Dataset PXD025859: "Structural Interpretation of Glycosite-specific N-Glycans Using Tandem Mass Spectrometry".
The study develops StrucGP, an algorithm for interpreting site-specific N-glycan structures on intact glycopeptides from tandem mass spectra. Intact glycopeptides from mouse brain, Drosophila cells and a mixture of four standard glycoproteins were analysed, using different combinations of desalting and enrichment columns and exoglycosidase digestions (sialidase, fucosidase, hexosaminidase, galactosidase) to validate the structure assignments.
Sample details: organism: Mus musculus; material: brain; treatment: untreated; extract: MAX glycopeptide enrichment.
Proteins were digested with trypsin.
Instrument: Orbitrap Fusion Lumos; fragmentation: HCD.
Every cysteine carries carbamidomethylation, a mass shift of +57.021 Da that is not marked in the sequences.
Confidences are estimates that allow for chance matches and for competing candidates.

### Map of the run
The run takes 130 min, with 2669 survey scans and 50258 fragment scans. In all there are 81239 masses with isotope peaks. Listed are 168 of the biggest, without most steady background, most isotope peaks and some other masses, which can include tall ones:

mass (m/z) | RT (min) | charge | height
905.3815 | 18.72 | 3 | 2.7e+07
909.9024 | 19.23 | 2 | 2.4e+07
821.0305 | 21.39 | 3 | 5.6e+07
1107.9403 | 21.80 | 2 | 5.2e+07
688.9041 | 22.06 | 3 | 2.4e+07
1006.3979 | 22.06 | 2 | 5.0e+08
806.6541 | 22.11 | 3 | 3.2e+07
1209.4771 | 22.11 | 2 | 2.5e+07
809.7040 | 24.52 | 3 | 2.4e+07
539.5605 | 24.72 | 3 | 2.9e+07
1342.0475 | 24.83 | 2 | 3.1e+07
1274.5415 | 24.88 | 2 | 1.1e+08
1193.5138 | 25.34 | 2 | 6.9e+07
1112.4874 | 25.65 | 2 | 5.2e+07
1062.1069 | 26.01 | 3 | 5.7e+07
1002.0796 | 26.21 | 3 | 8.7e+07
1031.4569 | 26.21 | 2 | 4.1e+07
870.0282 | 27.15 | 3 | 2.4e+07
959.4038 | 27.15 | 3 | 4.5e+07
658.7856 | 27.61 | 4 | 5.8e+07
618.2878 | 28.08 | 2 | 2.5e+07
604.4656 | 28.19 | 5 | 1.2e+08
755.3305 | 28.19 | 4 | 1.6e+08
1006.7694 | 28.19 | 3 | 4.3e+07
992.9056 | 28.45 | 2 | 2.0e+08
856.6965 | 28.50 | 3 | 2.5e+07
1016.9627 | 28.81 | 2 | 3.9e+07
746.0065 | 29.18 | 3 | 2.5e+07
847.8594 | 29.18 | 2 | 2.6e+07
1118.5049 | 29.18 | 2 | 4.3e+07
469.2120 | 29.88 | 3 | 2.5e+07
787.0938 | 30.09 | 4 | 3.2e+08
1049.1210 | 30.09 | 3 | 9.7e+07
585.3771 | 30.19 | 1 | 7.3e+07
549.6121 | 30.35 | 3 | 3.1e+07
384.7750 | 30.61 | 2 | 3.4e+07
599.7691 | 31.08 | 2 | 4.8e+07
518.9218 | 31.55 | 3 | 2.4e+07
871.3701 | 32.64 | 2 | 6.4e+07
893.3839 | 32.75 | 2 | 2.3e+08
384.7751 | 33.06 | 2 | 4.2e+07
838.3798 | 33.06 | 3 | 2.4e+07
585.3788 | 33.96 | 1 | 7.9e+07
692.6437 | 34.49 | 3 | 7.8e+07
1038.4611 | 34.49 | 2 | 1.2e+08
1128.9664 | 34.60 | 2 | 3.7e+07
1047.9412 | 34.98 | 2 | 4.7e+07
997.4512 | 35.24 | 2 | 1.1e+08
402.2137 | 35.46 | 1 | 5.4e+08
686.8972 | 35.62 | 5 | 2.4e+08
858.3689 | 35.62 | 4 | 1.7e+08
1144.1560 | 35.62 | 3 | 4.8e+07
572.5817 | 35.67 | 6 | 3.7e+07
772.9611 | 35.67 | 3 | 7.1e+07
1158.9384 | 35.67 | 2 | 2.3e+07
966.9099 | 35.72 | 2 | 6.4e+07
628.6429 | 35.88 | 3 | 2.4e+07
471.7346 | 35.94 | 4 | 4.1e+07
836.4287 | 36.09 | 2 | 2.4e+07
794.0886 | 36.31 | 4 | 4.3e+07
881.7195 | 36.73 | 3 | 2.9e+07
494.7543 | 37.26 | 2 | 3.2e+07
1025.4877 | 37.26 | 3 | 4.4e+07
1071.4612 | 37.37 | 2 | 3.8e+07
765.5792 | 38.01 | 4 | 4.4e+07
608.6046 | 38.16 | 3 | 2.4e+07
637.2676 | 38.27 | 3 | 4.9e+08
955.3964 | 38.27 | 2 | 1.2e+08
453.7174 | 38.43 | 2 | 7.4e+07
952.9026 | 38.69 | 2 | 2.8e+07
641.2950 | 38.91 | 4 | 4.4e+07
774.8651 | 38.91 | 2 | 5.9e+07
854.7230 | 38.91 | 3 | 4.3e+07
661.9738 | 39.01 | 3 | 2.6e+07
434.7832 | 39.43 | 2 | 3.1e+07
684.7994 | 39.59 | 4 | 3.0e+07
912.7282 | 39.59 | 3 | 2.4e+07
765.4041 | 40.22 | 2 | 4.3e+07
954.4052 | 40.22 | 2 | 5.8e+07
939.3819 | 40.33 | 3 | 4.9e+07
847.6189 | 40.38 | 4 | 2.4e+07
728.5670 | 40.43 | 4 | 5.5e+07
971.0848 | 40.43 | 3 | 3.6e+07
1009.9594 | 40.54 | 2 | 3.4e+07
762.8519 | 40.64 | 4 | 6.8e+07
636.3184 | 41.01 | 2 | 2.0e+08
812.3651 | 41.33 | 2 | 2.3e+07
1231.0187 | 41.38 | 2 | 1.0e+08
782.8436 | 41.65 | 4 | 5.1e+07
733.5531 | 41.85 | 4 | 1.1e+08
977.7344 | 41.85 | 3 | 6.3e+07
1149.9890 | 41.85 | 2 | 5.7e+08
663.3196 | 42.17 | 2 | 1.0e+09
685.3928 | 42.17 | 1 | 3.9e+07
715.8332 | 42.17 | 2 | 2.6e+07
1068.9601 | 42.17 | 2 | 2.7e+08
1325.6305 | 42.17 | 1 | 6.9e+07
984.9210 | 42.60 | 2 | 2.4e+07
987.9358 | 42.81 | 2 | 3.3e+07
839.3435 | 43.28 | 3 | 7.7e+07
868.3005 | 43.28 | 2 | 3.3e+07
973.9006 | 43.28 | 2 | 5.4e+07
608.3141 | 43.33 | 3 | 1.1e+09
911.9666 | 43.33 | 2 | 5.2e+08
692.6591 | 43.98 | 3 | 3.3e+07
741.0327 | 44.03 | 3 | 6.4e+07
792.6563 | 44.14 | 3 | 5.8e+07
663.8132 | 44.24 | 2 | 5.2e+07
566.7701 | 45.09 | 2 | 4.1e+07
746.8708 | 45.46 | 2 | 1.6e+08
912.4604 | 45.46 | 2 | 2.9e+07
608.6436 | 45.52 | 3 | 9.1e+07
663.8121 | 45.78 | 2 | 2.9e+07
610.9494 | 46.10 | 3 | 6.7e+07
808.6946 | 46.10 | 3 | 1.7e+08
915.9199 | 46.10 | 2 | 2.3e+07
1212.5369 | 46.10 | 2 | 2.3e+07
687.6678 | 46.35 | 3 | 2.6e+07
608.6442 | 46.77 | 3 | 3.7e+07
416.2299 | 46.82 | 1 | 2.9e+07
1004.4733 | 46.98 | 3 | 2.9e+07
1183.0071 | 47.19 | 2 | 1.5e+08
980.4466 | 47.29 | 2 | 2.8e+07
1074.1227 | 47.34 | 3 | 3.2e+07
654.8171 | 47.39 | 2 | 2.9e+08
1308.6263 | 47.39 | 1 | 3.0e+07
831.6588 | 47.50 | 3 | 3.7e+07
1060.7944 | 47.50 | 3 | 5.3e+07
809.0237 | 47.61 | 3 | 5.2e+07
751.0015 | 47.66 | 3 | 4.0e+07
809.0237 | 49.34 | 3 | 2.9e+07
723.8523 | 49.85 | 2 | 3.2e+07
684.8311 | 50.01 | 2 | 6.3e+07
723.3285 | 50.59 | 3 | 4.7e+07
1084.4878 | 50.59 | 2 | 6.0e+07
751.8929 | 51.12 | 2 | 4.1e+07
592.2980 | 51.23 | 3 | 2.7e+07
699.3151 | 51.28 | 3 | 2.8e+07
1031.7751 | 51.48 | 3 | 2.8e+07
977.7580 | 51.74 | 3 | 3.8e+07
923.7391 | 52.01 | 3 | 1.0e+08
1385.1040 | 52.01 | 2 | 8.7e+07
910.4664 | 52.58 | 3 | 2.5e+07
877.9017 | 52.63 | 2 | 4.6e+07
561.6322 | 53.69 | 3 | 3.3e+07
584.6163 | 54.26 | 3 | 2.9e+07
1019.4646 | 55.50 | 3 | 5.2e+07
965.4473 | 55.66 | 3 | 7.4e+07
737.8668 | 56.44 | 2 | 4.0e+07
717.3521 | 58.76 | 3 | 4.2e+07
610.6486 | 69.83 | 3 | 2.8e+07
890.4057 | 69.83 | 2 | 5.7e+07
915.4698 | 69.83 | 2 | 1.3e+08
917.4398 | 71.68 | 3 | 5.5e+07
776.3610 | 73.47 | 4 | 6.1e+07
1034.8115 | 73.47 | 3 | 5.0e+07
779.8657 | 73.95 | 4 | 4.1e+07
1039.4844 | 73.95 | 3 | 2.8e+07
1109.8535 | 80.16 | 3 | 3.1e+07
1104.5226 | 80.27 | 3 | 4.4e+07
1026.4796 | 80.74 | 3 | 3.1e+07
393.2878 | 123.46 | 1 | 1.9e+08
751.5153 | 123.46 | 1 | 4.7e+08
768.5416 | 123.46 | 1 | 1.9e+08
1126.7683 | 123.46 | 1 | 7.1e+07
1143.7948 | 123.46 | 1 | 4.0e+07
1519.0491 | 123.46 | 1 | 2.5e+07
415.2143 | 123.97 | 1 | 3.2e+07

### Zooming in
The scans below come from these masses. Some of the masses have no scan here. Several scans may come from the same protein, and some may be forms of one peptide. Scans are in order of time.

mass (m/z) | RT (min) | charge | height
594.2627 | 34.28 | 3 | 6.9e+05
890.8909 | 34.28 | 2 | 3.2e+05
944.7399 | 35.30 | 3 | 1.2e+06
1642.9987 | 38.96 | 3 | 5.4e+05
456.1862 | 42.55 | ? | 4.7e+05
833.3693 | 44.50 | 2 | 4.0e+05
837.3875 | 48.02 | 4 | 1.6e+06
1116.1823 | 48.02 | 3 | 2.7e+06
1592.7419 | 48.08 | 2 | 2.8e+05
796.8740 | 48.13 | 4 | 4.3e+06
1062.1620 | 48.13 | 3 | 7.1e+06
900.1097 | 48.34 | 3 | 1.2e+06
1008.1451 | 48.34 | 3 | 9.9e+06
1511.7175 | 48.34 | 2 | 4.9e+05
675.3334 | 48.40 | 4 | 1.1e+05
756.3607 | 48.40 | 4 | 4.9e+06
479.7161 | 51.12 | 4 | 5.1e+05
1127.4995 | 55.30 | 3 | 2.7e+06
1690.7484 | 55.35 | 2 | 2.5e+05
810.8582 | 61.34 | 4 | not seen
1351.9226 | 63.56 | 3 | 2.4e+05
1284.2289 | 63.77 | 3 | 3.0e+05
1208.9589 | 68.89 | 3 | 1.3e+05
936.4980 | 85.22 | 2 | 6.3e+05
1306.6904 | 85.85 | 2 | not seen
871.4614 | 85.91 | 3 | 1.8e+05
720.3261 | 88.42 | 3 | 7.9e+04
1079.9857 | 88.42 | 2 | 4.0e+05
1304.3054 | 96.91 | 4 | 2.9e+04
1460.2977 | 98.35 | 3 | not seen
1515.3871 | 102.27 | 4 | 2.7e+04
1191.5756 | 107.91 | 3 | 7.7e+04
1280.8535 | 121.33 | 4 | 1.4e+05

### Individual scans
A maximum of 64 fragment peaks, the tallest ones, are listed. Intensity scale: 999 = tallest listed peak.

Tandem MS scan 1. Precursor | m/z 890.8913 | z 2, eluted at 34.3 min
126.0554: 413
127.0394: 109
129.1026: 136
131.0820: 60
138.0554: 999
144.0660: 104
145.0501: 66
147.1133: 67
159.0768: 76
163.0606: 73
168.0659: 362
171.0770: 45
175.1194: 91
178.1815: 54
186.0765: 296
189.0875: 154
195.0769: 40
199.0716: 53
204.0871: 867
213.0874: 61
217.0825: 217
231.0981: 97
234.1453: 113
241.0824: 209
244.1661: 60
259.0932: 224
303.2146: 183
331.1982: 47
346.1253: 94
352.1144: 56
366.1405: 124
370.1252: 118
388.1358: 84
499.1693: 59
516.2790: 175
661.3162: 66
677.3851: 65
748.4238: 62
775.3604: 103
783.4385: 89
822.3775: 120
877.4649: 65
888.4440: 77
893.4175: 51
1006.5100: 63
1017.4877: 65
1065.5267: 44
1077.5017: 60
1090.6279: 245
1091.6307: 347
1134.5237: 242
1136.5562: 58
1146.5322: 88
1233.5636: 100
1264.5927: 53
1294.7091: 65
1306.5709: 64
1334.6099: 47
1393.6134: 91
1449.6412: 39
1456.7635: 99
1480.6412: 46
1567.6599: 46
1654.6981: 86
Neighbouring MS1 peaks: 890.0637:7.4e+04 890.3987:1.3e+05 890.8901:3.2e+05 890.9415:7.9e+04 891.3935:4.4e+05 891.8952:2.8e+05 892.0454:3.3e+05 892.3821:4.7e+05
Plausible peptides:
1) EEEEEEEEASKEVSK: 99%
Protein: Alpha-internexin (Ina, P46660)
Matched peaks:
mz,ion
259.0932,b2
241.0824,b2-H2O
129.1026,y1-H2O
370.1252,b3-H2O
234.1453,y2
231.0981,a2
388.1358,b3
147.1133,y1
677.3851,y6
877.4649,y8
1006.5100,y9
748.4238,y7
499.1693,b4-H2O
1264.5927,y11

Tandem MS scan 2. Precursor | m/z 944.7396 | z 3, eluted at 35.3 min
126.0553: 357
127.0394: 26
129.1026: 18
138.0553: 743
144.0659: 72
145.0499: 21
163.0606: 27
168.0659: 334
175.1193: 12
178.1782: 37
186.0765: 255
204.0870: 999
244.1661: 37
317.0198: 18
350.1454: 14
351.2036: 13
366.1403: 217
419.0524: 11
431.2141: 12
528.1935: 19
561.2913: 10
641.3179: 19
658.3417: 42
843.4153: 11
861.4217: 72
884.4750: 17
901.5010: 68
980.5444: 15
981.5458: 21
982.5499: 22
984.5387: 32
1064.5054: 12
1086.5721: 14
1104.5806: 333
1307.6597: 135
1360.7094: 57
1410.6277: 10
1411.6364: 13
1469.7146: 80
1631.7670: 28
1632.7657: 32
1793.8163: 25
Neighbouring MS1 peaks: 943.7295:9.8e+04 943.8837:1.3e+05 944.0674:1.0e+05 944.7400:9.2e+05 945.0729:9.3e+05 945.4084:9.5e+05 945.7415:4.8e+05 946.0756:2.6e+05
Plausible peptides:
1) LNLTTDPK plus an N-glycan near 1931 Da; its composition is open: 90%
Protein: Golgi apparatus protein 1 (Glg1, Q61543)
Matched peaks:
mz,ion
204.0870,HexNAc
138.0553,HexNAc fragment
168.0659,HexNAc-2H2O
1104.5806,Y1
186.0765,HexNAc-H2O
366.1403,HexHexNAc
1307.6597,Y2
1469.7146,Y3
144.0659,HexNAc fragment
901.5010,Y0
658.3417,b6
244.1661,y2
1632.7657,Y4 iso1
1631.7670,Y4
1793.8163,Y5
641.3179,b6-NH3
528.1935,Hex2HexNAc
129.1026,y1-H2O
431.2141,int(LTTD)
561.2913,y5

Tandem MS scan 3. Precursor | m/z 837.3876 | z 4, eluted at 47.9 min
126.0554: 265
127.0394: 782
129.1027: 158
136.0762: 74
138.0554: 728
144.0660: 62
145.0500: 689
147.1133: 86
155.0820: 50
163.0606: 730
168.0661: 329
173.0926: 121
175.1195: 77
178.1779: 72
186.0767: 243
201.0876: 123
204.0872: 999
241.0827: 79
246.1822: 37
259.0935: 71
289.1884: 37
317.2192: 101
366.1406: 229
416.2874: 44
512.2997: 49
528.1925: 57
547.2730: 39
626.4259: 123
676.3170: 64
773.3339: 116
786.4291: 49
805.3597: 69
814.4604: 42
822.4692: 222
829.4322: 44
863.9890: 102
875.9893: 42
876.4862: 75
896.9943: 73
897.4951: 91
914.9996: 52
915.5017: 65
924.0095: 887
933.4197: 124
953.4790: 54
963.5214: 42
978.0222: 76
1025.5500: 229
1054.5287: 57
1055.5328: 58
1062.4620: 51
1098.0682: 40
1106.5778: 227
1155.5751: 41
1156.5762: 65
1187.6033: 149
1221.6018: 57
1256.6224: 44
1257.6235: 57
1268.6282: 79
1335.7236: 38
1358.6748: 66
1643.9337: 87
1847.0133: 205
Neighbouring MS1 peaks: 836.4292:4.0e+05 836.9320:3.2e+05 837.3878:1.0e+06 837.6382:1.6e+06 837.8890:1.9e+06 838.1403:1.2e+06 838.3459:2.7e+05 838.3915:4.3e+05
Plausible peptides:
1) KFHVN[+1702.5813]YTQPLVAVK: 90%
Protein: Sodium/potassium-transporting ATPase subunit beta-2 (Atp1b2, P14231)
Matched peaks:
mz,ion
204.0872,HexNAc
924.0095,Y1 2+
138.0554,HexNAc fragment
168.0661,HexNAc-2H2O
186.0767,HexNAc-H2O
1025.5500,Y2 2+
366.1406,HexHexNAc
1106.5778,Y3 2+
822.4692,Y0 2+
1847.0133,Y1
129.1027,y1-H2O
1187.6033,Y4 2+
626.4259,y6
317.2192,y3
1643.9337,Y0
147.1133,y1
1268.6282,Y5 2+
136.0762,imm. Y
144.0660,HexNAc fragment
528.1925,Hex2HexNAc
512.2997,b4
416.2874,y4
246.1822,y2

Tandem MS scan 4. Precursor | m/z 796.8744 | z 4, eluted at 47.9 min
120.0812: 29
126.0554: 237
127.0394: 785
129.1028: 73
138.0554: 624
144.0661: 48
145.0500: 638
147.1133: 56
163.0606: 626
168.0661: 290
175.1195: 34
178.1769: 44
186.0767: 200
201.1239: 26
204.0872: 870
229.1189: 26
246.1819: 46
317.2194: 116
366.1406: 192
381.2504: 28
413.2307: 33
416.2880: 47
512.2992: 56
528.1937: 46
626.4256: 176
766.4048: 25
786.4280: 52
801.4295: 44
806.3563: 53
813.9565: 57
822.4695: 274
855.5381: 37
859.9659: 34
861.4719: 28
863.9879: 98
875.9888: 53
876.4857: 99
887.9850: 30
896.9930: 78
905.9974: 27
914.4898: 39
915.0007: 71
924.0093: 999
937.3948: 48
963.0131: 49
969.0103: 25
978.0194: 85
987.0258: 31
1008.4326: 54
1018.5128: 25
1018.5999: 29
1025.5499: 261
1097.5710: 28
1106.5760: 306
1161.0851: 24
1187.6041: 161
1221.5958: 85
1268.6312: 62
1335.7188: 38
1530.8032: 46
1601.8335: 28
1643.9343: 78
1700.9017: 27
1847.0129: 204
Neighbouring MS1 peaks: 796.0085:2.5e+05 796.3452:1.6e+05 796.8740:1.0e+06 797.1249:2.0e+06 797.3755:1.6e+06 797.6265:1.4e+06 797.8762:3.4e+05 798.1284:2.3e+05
Plausible peptides:
1) KFHVN[+1540.5285]YTQPLVAVK: 90%
Protein: Sodium/potassium-transporting ATPase subunit beta-2 (Atp1b2, P14231)
Matched peaks:
mz,ion
924.0093,Y1 2+
204.0872,HexNAc
138.0554,HexNAc fragment
1106.5760,Y3 2+
168.0661,HexNAc-2H2O
822.4695,Y0 2+
1025.5499,Y2 2+
1847.0129,Y1
186.0767,HexNAc-H2O
366.1406,HexHexNAc
626.4256,y6
1187.6041,Y4 2+
317.2194,y3
1643.9343,Y0
129.1028,y1-H2O
1268.6312,Y5 2+
512.2992,b4
147.1133,y1
144.0661,HexNAc fragment
416.2880,y4
246.1819,y2
528.1937,Hex2HexNAc
855.5381,y8
413.2307,b3
120.0812,imm. F
1018.5999,y9
381.2504,int(PLVA)
1018.5128,b8

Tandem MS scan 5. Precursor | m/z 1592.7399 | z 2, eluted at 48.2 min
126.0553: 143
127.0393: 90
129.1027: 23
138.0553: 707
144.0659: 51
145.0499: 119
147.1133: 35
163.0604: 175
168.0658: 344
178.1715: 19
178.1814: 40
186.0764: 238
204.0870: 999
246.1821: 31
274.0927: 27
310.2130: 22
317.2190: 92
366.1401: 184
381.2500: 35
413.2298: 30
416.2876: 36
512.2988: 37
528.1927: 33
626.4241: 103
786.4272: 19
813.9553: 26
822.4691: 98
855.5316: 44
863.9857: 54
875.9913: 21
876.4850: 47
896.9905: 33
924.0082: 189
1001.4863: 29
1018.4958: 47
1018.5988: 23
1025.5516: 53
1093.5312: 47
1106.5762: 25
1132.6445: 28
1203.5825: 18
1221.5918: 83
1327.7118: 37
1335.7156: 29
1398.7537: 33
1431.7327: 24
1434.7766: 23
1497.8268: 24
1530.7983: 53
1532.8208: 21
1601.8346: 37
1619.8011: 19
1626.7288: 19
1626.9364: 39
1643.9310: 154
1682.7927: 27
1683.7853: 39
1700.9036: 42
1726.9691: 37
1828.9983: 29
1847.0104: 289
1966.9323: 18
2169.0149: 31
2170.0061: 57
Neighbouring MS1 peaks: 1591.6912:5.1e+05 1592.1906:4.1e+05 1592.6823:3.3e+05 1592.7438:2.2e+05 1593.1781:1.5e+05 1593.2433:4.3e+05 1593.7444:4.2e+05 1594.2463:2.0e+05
Plausible peptides:
1) KFHVN[+1540.5285]YTQPLVAVK: 90%
Protein: Sodium/potassium-transporting ATPase subunit beta-2 (Atp1b2, P14231)
Matched peaks:
mz,ion
204.0870,HexNAc
138.0553,HexNAc fragment
168.0658,HexNAc-2H2O
1847.0104,Y1
186.0764,HexNAc-H2O
924.0082,Y1 2+
366.1401,HexHexNAc
1643.9310,Y0
626.4241,y6
822.4691,Y0 2+
317.2190,y3
1025.5516,Y2 2+
144.0659,HexNAc fragment
855.5316,y8
512.2988,b4
1327.7118,b11
416.2876,y4
381.2500,int(PLVA)
147.1133,y1
1398.7537,b12
528.1927,Hex2HexNAc
246.1821,y2
413.2298,b3
1001.4863,b8-NH3
1132.6445,y10
1106.5762,Y3 2+
1497.8268,b13
129.1027,y1-H2O
1018.5988,y9
310.2130,int(PLV)

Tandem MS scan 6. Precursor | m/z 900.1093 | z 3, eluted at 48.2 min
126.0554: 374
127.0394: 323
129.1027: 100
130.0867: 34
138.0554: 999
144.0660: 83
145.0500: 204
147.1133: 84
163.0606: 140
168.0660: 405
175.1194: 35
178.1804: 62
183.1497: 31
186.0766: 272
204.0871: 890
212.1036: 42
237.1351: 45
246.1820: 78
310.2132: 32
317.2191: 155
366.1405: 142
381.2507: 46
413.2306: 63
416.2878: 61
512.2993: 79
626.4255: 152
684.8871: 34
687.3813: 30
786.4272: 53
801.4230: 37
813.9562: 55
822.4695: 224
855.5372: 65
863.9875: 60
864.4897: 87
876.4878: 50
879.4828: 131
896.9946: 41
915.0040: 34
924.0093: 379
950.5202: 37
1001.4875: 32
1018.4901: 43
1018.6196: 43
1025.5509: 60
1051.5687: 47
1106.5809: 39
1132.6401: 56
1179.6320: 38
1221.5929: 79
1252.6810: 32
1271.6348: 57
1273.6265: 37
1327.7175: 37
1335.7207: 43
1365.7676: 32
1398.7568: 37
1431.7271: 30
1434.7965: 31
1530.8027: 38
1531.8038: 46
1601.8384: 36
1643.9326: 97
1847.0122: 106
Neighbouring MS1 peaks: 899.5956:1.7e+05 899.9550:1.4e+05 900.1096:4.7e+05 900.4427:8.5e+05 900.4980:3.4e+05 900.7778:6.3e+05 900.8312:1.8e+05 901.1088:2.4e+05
Plausible peptides:
1) KFHVN[+1054.3700]YTQPLVAVK: 90%
Protein: Sodium/potassium-transporting ATPase subunit beta-2 (Atp1b2, P14231)
Matched peaks:
mz,ion
138.0554,HexNAc fragment
204.0871,HexNAc
168.0660,HexNAc-2H2O
924.0093,Y1 2+
186.0766,HexNAc-H2O
822.4695,Y0 2+
317.2191,y3
626.4255,y6
366.1405,HexHexNAc
1847.0122,Y1
129.1027,y1-H2O
1643.9326,Y0
147.1133,y1
144.0660,HexNAc fragment
512.2993,b4
246.1820,y2
855.5372,y8
413.2306,b3
416.2878,y4
1025.5509,Y2 2+
1132.6401,y10
381.2507,int(PLVA)
237.1351,int(HV)
1106.5809,Y3 2+
1327.7175,b11
1398.7568,b12
684.8871,y12 2+
130.0867,y1-NH3
310.2132,int(PLV)
1001.4875,b8-NH3

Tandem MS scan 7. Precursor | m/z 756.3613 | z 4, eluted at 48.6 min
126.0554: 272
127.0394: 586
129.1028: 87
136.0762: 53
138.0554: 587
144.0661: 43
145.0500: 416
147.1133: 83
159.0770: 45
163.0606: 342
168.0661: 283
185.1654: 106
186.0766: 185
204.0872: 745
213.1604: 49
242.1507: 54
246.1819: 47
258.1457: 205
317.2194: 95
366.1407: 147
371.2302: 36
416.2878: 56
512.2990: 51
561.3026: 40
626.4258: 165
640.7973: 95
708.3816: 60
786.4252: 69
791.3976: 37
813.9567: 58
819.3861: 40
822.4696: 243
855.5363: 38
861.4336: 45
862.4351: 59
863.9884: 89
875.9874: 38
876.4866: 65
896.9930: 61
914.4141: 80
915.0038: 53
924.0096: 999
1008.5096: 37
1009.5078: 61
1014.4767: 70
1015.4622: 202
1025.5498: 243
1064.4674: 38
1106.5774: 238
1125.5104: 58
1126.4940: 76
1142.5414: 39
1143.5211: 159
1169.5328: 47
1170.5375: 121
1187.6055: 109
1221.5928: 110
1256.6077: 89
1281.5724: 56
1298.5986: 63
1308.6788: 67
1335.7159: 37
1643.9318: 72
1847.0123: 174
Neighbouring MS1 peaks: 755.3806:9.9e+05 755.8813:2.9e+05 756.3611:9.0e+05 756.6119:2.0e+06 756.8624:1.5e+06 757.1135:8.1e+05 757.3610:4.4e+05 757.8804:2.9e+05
Plausible peptides:
1) KFHVN[+1378.4757]YTQPLVAVK: 90%
Protein: Sodium/potassium-transporting ATPase subunit beta-2 (Atp1b2, P14231)
Matched peaks:
mz,ion
924.0096,Y1 2+
204.0872,HexNAc
138.0554,HexNAc fragment
168.0661,HexNAc-2H2O
822.4696,Y0 2+
1025.5498,Y2 2+
1106.5774,Y3 2+
186.0766,HexNAc-H2O
1847.0123,Y1
626.4258,y6
366.1407,HexHexNAc
1187.6055,Y4 2+
185.1654,int(LV-CO)
317.2194,y3
129.1028,y1-H2O
147.1133,y1
1643.9318,Y0
416.2878,y4
136.0762,imm. Y
512.2990,b4
213.1604,int(LV)
246.1819,y2
144.0661,HexNAc fragment
855.5363,y8

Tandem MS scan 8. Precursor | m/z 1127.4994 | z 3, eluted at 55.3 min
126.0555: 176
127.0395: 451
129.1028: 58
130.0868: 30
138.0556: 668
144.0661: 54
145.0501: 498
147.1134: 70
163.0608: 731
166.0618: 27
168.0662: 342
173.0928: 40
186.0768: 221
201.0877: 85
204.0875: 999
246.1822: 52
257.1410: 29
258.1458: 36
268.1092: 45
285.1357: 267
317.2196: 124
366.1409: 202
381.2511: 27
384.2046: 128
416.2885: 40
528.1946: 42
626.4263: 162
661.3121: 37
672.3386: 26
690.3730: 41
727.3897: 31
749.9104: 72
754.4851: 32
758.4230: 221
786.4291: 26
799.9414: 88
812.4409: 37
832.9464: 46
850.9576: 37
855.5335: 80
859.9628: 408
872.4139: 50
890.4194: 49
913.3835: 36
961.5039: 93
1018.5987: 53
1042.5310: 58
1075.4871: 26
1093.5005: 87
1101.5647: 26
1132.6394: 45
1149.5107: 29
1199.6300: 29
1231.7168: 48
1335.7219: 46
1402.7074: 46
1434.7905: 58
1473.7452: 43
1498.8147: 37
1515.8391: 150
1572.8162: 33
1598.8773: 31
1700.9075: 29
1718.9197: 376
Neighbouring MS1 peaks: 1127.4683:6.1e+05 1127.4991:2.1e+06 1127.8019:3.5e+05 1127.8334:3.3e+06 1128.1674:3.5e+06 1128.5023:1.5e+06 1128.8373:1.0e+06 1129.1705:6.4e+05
Plausible peptides:
1) FHVN[+1864.6342]YTQPLVAVK: 90%
Protein: Sodium/potassium-transporting ATPase subunit beta-2 (Atp1b2, P14231)
Matched peaks:
mz,ion
204.0875,HexNAc
138.0556,HexNAc fragment
859.9628,Y1 2+
1718.9197,Y1
168.0662,HexNAc-2H2O
285.1357,b2
186.0768,HexNAc-H2O
758.4230,Y0 2+
366.1409,HexHexNAc
626.4263,y6
1515.8391,Y0
384.2046,b3
317.2196,y3
961.5039,Y2 2+
855.5335,y8
147.1134,y1
129.1028,y1-H2O
1042.5310,Y3 2+
144.0661,HexNAc fragment
1018.5987,y9
246.1822,y2
872.4139,b7-H2O
890.4194,b7
1231.7168,y11
1132.6394,y10
528.1946,Hex2HexNAc
416.2885,y4
661.3121,b5
754.4851,y7
130.0868,y1-NH3
1199.6300,b10
257.1410,a2
381.2511,int(PLVA)

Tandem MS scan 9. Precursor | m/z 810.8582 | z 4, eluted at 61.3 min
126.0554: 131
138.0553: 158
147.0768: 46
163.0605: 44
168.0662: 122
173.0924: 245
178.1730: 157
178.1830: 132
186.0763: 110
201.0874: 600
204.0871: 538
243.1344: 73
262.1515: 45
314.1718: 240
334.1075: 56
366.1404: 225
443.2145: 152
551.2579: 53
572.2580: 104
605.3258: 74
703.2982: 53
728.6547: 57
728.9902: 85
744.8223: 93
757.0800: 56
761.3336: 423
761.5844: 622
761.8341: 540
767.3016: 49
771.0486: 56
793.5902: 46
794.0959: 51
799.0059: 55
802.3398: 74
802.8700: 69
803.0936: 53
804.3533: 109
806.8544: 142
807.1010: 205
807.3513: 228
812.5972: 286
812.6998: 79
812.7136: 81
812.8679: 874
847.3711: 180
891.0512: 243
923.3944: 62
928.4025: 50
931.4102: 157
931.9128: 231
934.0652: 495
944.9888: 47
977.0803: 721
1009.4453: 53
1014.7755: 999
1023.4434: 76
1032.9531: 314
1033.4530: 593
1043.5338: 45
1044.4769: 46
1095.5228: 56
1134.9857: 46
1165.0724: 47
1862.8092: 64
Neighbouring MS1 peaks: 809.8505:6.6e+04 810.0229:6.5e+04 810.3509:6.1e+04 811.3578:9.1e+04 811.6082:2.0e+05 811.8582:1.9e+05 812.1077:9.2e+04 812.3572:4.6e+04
Plausible peptides:
1) ELDEHELDYDEEVPEEPAPAAQEEEAEK: 60%
2) none of these: 40%
Protein: Zinc finger CCCH domain-containing protein 18 (Zc3h18, Q0P678), if the peptide is right
Matched peaks:
mz,ion
812.8679,y15 2+
804.3533,y15-NH3 2+
243.1344,b2
551.2579,y10 2+
Another precursor seems to contribute: AELEEMEEVHPSDEEEEETKAESFYQK/4 at m/z 811.36, with b2 201.0874, b3 314.1718, b4 443.2145, b5 572.2580, b6 703.2982

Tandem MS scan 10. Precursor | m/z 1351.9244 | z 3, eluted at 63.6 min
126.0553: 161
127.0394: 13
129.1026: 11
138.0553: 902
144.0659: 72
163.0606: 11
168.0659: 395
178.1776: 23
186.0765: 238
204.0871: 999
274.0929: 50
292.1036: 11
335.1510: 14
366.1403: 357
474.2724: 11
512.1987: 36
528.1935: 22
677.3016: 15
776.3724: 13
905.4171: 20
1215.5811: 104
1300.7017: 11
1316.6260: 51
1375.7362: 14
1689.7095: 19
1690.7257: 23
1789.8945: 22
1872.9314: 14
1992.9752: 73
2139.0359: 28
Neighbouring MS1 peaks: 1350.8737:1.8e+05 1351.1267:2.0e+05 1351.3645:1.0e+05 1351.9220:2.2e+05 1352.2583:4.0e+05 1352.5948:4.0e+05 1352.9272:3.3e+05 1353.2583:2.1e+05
Plausible peptides:
1) FLNVTPNVEVNVECR carrying about 2264 Da of N-glycan of unsettled composition: 90%
Protein: Sodium/potassium-transporting ATPase subunit beta-2 (Atp1b2, P14231)
Matched peaks:
mz,ion
204.0871,HexNAc
138.0553,HexNAc fragment
168.0659,HexNAc-2H2O
366.1403,HexHexNAc
186.0765,HexNAc-H2O
1215.5811,y10
1992.9752,Y1
144.0659,HexNAc fragment
1316.6260,y11
512.1987,HexHexNAcFuc
2139.0359,Y1+Fuc
1789.8945,Y0
528.1935,Hex2HexNAc
905.4171,y7
677.3016,y5
335.1510,y2
776.3724,y6
474.2724,b4

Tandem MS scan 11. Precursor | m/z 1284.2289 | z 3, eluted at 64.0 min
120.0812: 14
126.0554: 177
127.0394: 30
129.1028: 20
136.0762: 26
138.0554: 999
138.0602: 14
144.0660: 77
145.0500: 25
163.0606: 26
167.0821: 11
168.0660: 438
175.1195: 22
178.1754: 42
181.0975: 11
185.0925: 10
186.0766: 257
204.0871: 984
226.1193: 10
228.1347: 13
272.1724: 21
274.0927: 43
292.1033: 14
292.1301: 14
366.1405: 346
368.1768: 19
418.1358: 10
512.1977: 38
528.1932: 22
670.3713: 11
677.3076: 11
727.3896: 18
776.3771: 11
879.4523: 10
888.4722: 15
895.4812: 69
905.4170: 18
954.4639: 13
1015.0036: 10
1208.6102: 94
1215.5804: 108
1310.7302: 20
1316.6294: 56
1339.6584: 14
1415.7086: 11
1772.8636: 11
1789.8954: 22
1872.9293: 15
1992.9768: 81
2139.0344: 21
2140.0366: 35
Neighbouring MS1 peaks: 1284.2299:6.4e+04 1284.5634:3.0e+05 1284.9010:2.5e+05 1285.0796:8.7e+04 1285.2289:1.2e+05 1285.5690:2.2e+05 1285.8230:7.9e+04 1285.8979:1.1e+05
Plausible peptides:
1) FLNVTPNVEVNVECR, glycosylated (about 2061 Da of glycan, composition uncertain): 90%
Protein: Sodium/potassium-transporting ATPase subunit beta-2 (Atp1b2, P14231)
Matched peaks:
mz,ion
138.0554,HexNAc fragment
204.0871,HexNAc
168.0660,HexNAc-2H2O
366.1405,HexHexNAc
186.0766,HexNAc-H2O
1215.5804,y10
1992.9768,Y1
144.0660,HexNAc fragment
1316.6294,y11
512.1977,HexHexNAcFuc
2140.0366,Y1+Fuc iso1
175.1195,y1
528.1932,Hex2HexNAc
1789.8954,Y0
2139.0344,Y1+Fuc
905.4170,y7
120.0812,imm. F
228.1347,int(LN)
1415.7086,y12
776.3771,y6
677.3076,y5

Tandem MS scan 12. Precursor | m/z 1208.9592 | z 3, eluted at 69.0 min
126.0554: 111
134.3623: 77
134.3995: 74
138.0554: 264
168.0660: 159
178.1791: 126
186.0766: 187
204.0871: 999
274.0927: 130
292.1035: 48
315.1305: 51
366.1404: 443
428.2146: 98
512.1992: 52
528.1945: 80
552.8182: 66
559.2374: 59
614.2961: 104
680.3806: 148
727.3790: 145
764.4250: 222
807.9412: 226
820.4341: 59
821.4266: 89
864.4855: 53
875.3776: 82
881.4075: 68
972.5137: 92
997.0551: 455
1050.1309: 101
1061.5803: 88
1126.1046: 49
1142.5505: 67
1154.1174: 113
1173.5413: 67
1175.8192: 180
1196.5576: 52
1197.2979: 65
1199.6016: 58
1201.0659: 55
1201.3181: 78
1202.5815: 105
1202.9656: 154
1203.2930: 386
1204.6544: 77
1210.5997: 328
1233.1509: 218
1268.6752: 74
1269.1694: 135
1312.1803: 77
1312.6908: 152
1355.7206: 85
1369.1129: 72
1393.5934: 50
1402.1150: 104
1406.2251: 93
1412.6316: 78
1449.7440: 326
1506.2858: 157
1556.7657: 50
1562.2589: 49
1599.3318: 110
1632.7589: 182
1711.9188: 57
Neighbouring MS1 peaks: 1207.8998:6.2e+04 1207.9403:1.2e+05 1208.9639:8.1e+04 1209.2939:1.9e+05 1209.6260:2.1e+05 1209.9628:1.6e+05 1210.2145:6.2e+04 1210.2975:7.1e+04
Plausible peptides:
1) QDALWISTSSAGTGGAEPPALSPAPASPARPVSPAPGR: 90%
Protein: Arf-GAP with GTPase, ANK repeat and PH domain-containing protein 2 (Agap2, Q3UHD9)
Matched peaks:
mz,ion
997.0551,y21 2+
1449.7440,y32 2+
807.9412,y17 2+
764.4250,y16 2+
1233.1509,y27 2+
1632.7589,b17
1506.2858,y33 2+
1312.6908,y29 2+ iso1
680.3806,y14 2+
727.3790,b6
1269.1694,y28 2+ iso1
1154.1174,y25 2+
1599.3318,y34 2+
614.2961,b5
428.2146,b4
1406.2251,y31 2+
1061.5803,y22 2+
1312.1803,y29 2+
1268.6752,y28 2+
1142.5505,b11-H2O
552.8182,y11 2+
864.4855,y18 2+
315.1305,b3

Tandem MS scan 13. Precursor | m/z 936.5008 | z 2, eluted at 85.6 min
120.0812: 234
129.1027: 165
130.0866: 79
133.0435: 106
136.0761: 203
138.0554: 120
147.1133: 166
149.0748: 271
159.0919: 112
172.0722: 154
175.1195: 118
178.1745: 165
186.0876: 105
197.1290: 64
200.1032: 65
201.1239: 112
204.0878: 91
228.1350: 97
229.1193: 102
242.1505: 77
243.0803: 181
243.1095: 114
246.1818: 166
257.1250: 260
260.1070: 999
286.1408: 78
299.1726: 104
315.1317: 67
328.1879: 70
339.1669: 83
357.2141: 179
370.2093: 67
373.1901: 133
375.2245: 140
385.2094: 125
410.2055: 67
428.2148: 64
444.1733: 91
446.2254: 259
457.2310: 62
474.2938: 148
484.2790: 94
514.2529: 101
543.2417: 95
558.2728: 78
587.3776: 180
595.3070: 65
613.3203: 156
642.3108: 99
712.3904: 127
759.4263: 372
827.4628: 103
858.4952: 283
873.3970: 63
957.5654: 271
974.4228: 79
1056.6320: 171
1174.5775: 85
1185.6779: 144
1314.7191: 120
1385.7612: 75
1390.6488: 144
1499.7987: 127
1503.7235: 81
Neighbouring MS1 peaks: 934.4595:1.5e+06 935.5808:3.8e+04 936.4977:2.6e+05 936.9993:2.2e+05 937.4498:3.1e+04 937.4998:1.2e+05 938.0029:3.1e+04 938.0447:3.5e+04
Plausible peptides:
1) MQLNAEEVVVGDLVEVK: 50%
2) MQINAEEVVVGDLVEVK: 50%
Protein: Sodium/potassium-transporting ATPase subunit alpha-2 (Atp1a2, Q6PIE5) (or a close relative)
Matched peaks for the first candidate:
mz,ion
260.1070,b2
759.4263,y7
858.4952,y8
957.5654,y9
243.0803,b2-NH3
587.3776,y5
357.2141,y3-H2O
1056.6320,y10
147.1133,y1
246.1818,y2
129.1027,y1-H2O
474.2938,y4
1185.6779,y11
375.2245,y3
373.1901,b3
1499.7987,y14
385.2094,int(VGDL)
1314.7191,y12
201.1239,int(EV-CO)
186.0876,int(NA)
299.1726,int(LNA)
229.1193,int(EV)
228.1350,int(LN)
444.1733,int(NAEE)
130.0866,y1-NH3
558.2728,b5
286.1408,int(GDL)
242.1505,int(QL)
1385.7612,y13
328.1879,int(EVV)
315.1317,int(NAE)
428.2148,int(LNAE)
457.2310,int(EEVV)

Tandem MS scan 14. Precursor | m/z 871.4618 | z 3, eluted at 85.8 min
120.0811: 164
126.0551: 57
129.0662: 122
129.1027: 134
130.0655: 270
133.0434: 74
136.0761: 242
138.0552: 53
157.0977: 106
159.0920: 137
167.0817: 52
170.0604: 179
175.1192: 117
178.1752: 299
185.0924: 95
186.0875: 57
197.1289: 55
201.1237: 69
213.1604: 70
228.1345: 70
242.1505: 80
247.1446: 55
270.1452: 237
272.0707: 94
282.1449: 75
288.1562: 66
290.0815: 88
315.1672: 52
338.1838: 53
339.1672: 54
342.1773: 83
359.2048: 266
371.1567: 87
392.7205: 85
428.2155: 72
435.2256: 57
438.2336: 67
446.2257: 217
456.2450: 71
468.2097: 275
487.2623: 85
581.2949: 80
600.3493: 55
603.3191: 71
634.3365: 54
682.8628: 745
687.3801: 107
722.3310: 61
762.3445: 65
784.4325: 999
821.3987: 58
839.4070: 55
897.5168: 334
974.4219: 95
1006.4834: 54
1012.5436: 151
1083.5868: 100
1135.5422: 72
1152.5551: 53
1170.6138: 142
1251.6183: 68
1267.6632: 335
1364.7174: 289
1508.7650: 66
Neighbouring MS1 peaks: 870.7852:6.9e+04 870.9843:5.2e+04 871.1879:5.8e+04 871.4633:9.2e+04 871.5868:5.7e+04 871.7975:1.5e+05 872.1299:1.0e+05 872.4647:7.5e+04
Plausible peptides:
1) STVFLSVGAIEGSPPSADLPSLQPSR: 99%
Protein: SH3 and multiple ankyrin repeat domains protein 3 (Shank3, Q4ACU6)
Matched peaks:
mz,ion
784.4325,y7
682.8628,y13 2+
1267.6632,y12
897.5168,y8
1364.7174,y13
468.2097,int(PPSAD)
359.2048,y3
270.1452,b3-H2O
120.0811,imm. F
1012.5436,y9
1170.6138,y11
129.1027,int(VG-CO)
129.0662,int(GA)
175.1192,y1
687.3801,y6
157.0977,int(VG)
1083.5868,y10
185.0924,int(SP)
371.1567,int(EGSP)
392.7205,y7 2+
487.2623,y4
342.1773,y3-NH3
242.1505,int(LQ)
581.2949,int(PPSADL)
282.1449,int(SPP)
228.1345,int(VGA)
201.1237,int(TV)
288.1562,b3
1508.7650,y15
435.2256,b4
247.1446,int(VF)
600.3493,y5
339.1672,int(GSPP)
634.3365,y12 2+
315.1672,int(SVGA)
167.0817,int(SP-H2O)

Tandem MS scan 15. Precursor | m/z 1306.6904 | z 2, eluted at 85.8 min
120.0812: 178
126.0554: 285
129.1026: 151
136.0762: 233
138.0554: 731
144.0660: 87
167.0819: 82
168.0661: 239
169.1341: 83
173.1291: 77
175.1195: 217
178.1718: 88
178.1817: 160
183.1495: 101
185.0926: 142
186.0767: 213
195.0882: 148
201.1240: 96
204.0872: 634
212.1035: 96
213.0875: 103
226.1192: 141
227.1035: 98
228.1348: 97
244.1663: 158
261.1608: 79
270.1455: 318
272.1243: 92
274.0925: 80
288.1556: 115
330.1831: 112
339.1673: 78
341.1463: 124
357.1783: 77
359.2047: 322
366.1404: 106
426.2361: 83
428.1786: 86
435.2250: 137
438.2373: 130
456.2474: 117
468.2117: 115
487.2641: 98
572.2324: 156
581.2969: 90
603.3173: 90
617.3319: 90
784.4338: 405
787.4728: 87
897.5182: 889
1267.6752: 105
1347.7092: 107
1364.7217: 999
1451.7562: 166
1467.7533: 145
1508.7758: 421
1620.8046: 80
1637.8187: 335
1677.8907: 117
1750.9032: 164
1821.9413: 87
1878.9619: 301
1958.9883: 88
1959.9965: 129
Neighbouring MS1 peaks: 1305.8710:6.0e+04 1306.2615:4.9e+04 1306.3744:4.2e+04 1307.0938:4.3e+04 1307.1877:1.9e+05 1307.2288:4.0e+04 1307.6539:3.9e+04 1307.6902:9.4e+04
The same neutral mass as scan 14, at another charge and at about the same time. The peaks in common include scan 14's y1, y3, y4, y7, y8, y12, y13 and y15.
Plausible peptides:
1) STVFLSVGAIEGSPPSADLPSLQPSR: 99%
Protein: SH3 and multiple ankyrin repeat domains protein 3 (Shank3, Q4ACU6)
Matched peaks:
mz,ion
1364.7217,y13
897.5182,y8
1508.7758,y15
784.4338,y7
1637.8187,y16
359.2047,y3
270.1455,b3-H2O
1878.9619,y19
175.1195,y1
120.0812,imm. F
1451.7562,y14
1750.9032,y17
185.0926,int(SP)
226.1192,int(QP)
435.2250,b4
288.1556,b3
468.2117,int(PPSAD)
1267.6752,y12
487.2641,y4
228.1348,int(VGA)
201.1240,int(TV)
581.2969,int(PPSADL)
617.3319,b6-H2O
1821.9413,y18
426.2361,int(PSLQ)
167.0819,int(SP-H2O)
1620.8046,y16-NH3
261.1608,int(FL)
339.1673,int(GSPP)
173.1291,int(TV-CO)

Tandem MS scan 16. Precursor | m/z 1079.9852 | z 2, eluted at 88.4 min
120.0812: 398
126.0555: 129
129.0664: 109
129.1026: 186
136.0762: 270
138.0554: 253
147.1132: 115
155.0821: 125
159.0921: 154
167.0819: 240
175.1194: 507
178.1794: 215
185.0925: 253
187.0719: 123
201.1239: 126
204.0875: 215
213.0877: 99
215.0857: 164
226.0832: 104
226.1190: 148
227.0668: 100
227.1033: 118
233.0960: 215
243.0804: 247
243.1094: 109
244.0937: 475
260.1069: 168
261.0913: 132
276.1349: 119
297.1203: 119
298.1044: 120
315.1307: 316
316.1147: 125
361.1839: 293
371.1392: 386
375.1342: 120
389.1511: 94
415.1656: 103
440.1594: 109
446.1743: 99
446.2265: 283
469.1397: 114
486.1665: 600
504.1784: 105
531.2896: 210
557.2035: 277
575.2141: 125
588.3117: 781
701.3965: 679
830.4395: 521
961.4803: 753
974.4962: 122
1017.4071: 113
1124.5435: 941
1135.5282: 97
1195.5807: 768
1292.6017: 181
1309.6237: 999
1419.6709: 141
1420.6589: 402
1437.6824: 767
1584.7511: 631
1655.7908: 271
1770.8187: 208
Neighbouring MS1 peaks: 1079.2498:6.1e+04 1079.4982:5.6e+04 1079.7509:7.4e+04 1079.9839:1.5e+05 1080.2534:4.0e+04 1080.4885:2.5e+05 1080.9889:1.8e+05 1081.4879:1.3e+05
Plausible peptides:
1) EMQDAFQNAYMELGGLGER: 99%
Protein: Sodium/potassium-transporting ATPase subunit alpha-2 (Atp1a2, Q6PIE5)
Matched peaks:
mz,ion
1309.6237,y12
1124.5435,y10
588.3117,y6
1195.5807,y11
1437.6824,y13
961.4803,y9
701.3965,y7
1584.7511,y14
486.1665,b4-H2O
830.4395,y8
175.1194,y1
244.0937,int(QD)
1420.6589,y13-NH3
120.0812,imm. F
371.1392,b3-H2O
315.1307,int(QDA)
361.1839,y3
557.2035,b5-H2O
1655.7908,y15
136.0762,imm. Y
243.0804,b2-H2O
233.0960,a2
531.2896,y5
1770.8187,y16
1292.6017,y12-NH3
260.1069,int(MQ)
1419.6709,y13-H2O
261.0913,b2
575.2141,b5
187.0719,int(DA)
375.1342,int(MQD)
276.1349,int(FQ)
1017.4071,b9-H2O
243.1094,int(QN)
504.1784,b4
446.1743,int(MQDA)
389.1511,b3

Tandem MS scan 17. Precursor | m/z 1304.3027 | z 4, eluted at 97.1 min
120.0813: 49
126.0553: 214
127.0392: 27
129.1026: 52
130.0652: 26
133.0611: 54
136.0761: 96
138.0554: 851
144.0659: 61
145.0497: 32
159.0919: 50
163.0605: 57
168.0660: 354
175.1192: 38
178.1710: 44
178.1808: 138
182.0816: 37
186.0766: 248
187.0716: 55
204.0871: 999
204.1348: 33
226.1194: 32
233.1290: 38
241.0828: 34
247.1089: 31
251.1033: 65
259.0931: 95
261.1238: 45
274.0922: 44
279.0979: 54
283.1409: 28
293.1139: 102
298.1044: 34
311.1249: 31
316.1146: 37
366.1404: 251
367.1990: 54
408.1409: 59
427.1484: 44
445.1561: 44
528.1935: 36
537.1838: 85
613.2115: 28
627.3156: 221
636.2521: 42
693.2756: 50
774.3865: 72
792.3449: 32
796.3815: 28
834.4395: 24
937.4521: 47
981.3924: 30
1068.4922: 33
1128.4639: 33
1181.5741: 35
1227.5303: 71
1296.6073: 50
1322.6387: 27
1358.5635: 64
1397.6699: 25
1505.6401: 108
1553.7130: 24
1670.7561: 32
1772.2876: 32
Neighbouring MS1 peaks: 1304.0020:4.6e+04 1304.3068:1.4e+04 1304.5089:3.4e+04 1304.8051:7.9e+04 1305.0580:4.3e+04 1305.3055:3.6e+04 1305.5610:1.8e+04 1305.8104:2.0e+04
Plausible peptides:
1) DEDAENLGHFVMFPANGSIDLMYFPYYGK carrying about 1874 Da of N-glycan of unsettled composition: 90%
Protein: Sodium/potassium-transporting ATPase subunit beta-2 (Atp1b2, P14231)
Matched peaks:
mz,ion
204.0871,HexNAc
138.0554,HexNAc fragment
168.0660,HexNAc-2H2O
366.1404,HexHexNAc
186.0766,HexNAc-H2O
627.3156,y5
1505.6401,b13
136.0761,imm. Y
774.3865,y6
1227.5303,b11
1358.5635,b12
144.0659,HexNAc fragment
187.0716,int(DA)
367.1990,y3
129.1026,y1-H2O
1296.6073,y10
120.0813,imm. F
937.4521,y7
261.1238,int(PY)
445.1561,int(EDAE)
233.1290,int(PY-CO)
316.1146,int(EDA)
528.1935,Hex2HexNAc
1181.5741,y9
298.1044,int(EDA-H2O)
1068.4922,y8
204.1348,y2
1128.4639,b10
1772.2876,Y1 2+
1670.7561,Y0 2+
981.3924,b9
283.1409,int(PAN)

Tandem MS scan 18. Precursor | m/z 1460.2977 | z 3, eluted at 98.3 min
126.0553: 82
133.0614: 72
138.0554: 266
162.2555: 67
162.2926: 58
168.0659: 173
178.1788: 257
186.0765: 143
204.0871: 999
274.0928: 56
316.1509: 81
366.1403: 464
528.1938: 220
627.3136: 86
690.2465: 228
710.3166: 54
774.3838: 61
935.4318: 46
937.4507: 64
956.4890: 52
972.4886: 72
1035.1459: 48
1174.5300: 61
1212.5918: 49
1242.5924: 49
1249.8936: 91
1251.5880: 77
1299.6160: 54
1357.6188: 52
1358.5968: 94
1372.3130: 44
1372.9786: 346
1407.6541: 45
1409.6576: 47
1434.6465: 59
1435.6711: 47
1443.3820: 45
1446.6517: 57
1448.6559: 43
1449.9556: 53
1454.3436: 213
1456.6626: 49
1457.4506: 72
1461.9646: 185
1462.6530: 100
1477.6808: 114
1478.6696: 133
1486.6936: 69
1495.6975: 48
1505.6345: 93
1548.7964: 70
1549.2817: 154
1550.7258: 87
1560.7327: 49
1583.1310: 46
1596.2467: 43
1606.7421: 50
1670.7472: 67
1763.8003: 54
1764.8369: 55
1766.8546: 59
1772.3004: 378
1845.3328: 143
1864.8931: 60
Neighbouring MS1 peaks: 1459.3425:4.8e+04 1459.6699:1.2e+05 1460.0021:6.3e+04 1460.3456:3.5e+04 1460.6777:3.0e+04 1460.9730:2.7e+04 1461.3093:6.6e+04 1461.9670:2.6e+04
Plausible peptides: no reliable match

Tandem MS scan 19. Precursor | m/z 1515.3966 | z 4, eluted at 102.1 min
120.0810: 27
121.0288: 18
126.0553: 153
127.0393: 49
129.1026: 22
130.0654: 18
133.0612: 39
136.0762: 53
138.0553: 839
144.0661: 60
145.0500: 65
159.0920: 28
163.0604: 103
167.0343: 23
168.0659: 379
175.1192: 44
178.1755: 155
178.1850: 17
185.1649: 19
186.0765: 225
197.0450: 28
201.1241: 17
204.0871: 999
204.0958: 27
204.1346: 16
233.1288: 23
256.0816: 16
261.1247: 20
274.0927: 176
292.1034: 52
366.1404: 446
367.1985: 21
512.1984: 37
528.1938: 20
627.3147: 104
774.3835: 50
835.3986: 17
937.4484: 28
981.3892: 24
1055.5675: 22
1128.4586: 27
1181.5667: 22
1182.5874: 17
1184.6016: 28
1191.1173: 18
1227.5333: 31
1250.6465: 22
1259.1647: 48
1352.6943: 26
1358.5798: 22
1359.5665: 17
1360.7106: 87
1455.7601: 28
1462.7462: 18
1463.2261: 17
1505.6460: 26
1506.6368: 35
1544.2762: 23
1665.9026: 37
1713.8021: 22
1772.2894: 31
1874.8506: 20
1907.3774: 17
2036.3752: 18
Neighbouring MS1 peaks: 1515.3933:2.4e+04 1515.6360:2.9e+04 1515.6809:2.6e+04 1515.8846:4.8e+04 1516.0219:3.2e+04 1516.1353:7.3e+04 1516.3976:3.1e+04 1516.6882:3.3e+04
Plausible peptides: unknown

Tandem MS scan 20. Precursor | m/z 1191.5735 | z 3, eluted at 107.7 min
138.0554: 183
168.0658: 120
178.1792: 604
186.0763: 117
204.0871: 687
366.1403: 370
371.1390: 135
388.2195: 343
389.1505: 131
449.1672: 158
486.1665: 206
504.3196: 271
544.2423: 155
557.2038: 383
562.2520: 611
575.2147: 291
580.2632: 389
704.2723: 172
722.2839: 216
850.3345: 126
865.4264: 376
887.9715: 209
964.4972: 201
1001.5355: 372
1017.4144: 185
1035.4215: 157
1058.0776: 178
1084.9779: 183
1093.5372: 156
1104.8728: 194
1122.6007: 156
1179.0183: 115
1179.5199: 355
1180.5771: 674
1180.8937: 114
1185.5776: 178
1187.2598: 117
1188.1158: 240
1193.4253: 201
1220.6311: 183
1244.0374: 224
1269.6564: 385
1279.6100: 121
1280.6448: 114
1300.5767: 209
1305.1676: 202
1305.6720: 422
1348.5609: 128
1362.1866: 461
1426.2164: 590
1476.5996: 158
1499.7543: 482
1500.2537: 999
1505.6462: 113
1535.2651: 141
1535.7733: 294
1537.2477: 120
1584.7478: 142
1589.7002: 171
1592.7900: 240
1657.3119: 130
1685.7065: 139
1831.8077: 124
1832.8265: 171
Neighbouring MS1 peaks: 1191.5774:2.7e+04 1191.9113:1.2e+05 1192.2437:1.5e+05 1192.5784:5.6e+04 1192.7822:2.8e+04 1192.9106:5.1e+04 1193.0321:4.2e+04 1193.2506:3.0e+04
Plausible peptides:
1) EMQDAFQNAYMELGGLGERVLGFCQLNLPSGK: 90%
Protein: Sodium/potassium-transporting ATPase subunit alpha-2 (Atp1a2, Q6PIE5)
Matched peaks:
mz,ion
1500.2537,y27 2+ iso1
1426.2164,y26 2+
1499.7543,y27 2+
1362.1866,y25 2+
1305.6720,y24 2+ iso1
1269.6564,y23 2+
557.2038,b5-H2O
1001.5355,y19 2+
388.2195,y4
1535.7733,y28 2+ iso1
575.2147,b5
1592.7900,y29 2+
1188.1158,y22 2+
722.2839,b6
887.9715,y16 2+
486.1665,b4-H2O
1305.1676,y24 2+
964.4972,y18-NH3 2+
1104.8728,y30 3+
1017.4144,b9-H2O
1058.0776,y20 2+
1185.5776,prec-H2O 3+
704.2723,b6-H2O
1035.4215,b9
1122.6007,y21 2+
1584.7478,b28-NH3 2+
1535.2651,y28 2+
1685.7065,b15
371.1390,b3-H2O
389.1505,b3
850.3345,b7

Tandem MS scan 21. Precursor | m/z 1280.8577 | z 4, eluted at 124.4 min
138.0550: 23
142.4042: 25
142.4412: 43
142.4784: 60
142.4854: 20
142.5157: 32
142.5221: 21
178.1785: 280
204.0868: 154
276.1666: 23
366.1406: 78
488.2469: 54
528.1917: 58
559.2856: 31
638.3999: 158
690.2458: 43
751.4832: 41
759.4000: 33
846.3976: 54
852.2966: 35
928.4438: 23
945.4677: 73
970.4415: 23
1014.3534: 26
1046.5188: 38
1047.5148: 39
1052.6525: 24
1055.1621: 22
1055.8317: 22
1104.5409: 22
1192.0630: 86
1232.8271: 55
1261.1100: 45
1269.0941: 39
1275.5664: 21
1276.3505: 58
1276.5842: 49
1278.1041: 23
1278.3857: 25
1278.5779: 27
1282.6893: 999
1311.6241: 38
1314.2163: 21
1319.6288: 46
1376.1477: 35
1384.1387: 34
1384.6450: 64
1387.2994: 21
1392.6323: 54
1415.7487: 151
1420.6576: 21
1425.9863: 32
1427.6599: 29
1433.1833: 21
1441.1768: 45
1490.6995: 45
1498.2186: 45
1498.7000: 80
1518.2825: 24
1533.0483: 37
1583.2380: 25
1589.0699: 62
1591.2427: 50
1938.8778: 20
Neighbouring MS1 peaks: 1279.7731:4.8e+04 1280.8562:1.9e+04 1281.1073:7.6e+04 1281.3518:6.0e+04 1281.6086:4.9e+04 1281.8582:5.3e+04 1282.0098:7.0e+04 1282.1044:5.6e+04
Plausible peptides: none found

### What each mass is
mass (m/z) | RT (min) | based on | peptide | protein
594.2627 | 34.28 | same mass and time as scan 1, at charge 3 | EEEEEEEEASKEVSK | Ina
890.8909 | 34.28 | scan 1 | EEEEEEEEASKEVSK | Ina
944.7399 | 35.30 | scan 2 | LNLTTDPK plus an N-glycan near 1931 Da; its composition is open | Glg1
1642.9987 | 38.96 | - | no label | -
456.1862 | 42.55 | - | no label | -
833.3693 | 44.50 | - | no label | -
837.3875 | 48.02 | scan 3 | KFHVN[+1702.5813]YTQPLVAVK | Atp1b2
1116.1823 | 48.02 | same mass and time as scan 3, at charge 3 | KFHVN[+1702.5813]YTQPLVAVK | Atp1b2
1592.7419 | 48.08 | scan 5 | KFHVN[+1540.5285]YTQPLVAVK | Atp1b2
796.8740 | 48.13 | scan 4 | KFHVN[+1540.5285]YTQPLVAVK | Atp1b2
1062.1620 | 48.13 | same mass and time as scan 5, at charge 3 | KFHVN[+1540.5285]YTQPLVAVK | Atp1b2
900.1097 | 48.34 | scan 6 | KFHVN[+1054.3700]YTQPLVAVK | Atp1b2
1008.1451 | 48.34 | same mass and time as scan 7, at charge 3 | KFHVN[+1378.4757]YTQPLVAVK | Atp1b2
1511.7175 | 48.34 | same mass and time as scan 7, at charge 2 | KFHVN[+1378.4757]YTQPLVAVK | Atp1b2
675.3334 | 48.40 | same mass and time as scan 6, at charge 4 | KFHVN[+1054.3700]YTQPLVAVK | Atp1b2
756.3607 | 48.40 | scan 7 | KFHVN[+1378.4757]YTQPLVAVK | Atp1b2
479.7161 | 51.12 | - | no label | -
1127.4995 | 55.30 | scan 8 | FHVN[+1864.6342]YTQPLVAVK | Atp1b2
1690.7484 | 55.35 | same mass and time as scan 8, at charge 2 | FHVN[+1864.6342]YTQPLVAVK | Atp1b2
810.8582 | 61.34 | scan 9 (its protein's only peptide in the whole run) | ELDEHELDYDEEVPEEPAPAAQEEEAEK (uncertain) | Zc3h18, if the peptide is right (rests on one peptide)
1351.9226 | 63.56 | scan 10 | FLNVTPNVEVNVECR, glycosylated (about 2264 Da of glycan, composition uncertain) | Atp1b2
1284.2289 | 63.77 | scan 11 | FLNVTPNVEVNVECR with an N-glycan of about 2061 Da, composition not settled | Atp1b2
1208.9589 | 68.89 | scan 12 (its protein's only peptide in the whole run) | QDALWISTSSAGTGGAEPPALSPAPASPARPVSPAPGR | Agap2 (rests on one peptide)
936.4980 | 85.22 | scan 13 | MQLNAEEVVVGDLVEVK (I or L uncertain) | Atp1a2 (or a close relative)
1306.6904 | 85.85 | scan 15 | STVFLSVGAIEGSPPSADLPSLQPSR | Shank3
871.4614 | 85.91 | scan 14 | STVFLSVGAIEGSPPSADLPSLQPSR | Shank3
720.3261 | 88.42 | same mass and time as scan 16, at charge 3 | EMQDAFQNAYMELGGLGER | Atp1a2
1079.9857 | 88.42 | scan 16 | EMQDAFQNAYMELGGLGER | Atp1a2
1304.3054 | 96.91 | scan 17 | DEDAENLGHFVMFPANGSIDLMYFPYYGK with an N-glycan of about 1874 Da, composition not settled | Atp1b2
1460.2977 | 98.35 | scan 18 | no label | -
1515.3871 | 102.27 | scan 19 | no label | -
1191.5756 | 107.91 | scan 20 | EMQDAFQNAYMELGGLGERVLGFCQLNLPSGK | Atp1a2
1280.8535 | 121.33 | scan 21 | no label | -

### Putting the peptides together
- Scans 3, 4, 5, 6, 7, 8, 10, 11 and 17: 4 peptides of Sodium/potassium-transporting ATPase subunit beta-2 (Atp1b2, P14231). These scans cover residues 205-262 of its 290 residues.
- Scans 13, 16 and 20: 3 peptides of Sodium/potassium-transporting ATPase subunit alpha-2 (Atp1a2, Q6PIE5). These scans cover residues 176-192 and 530-561 of its 1020 residues. 1 of the peptides could also come from a close relative.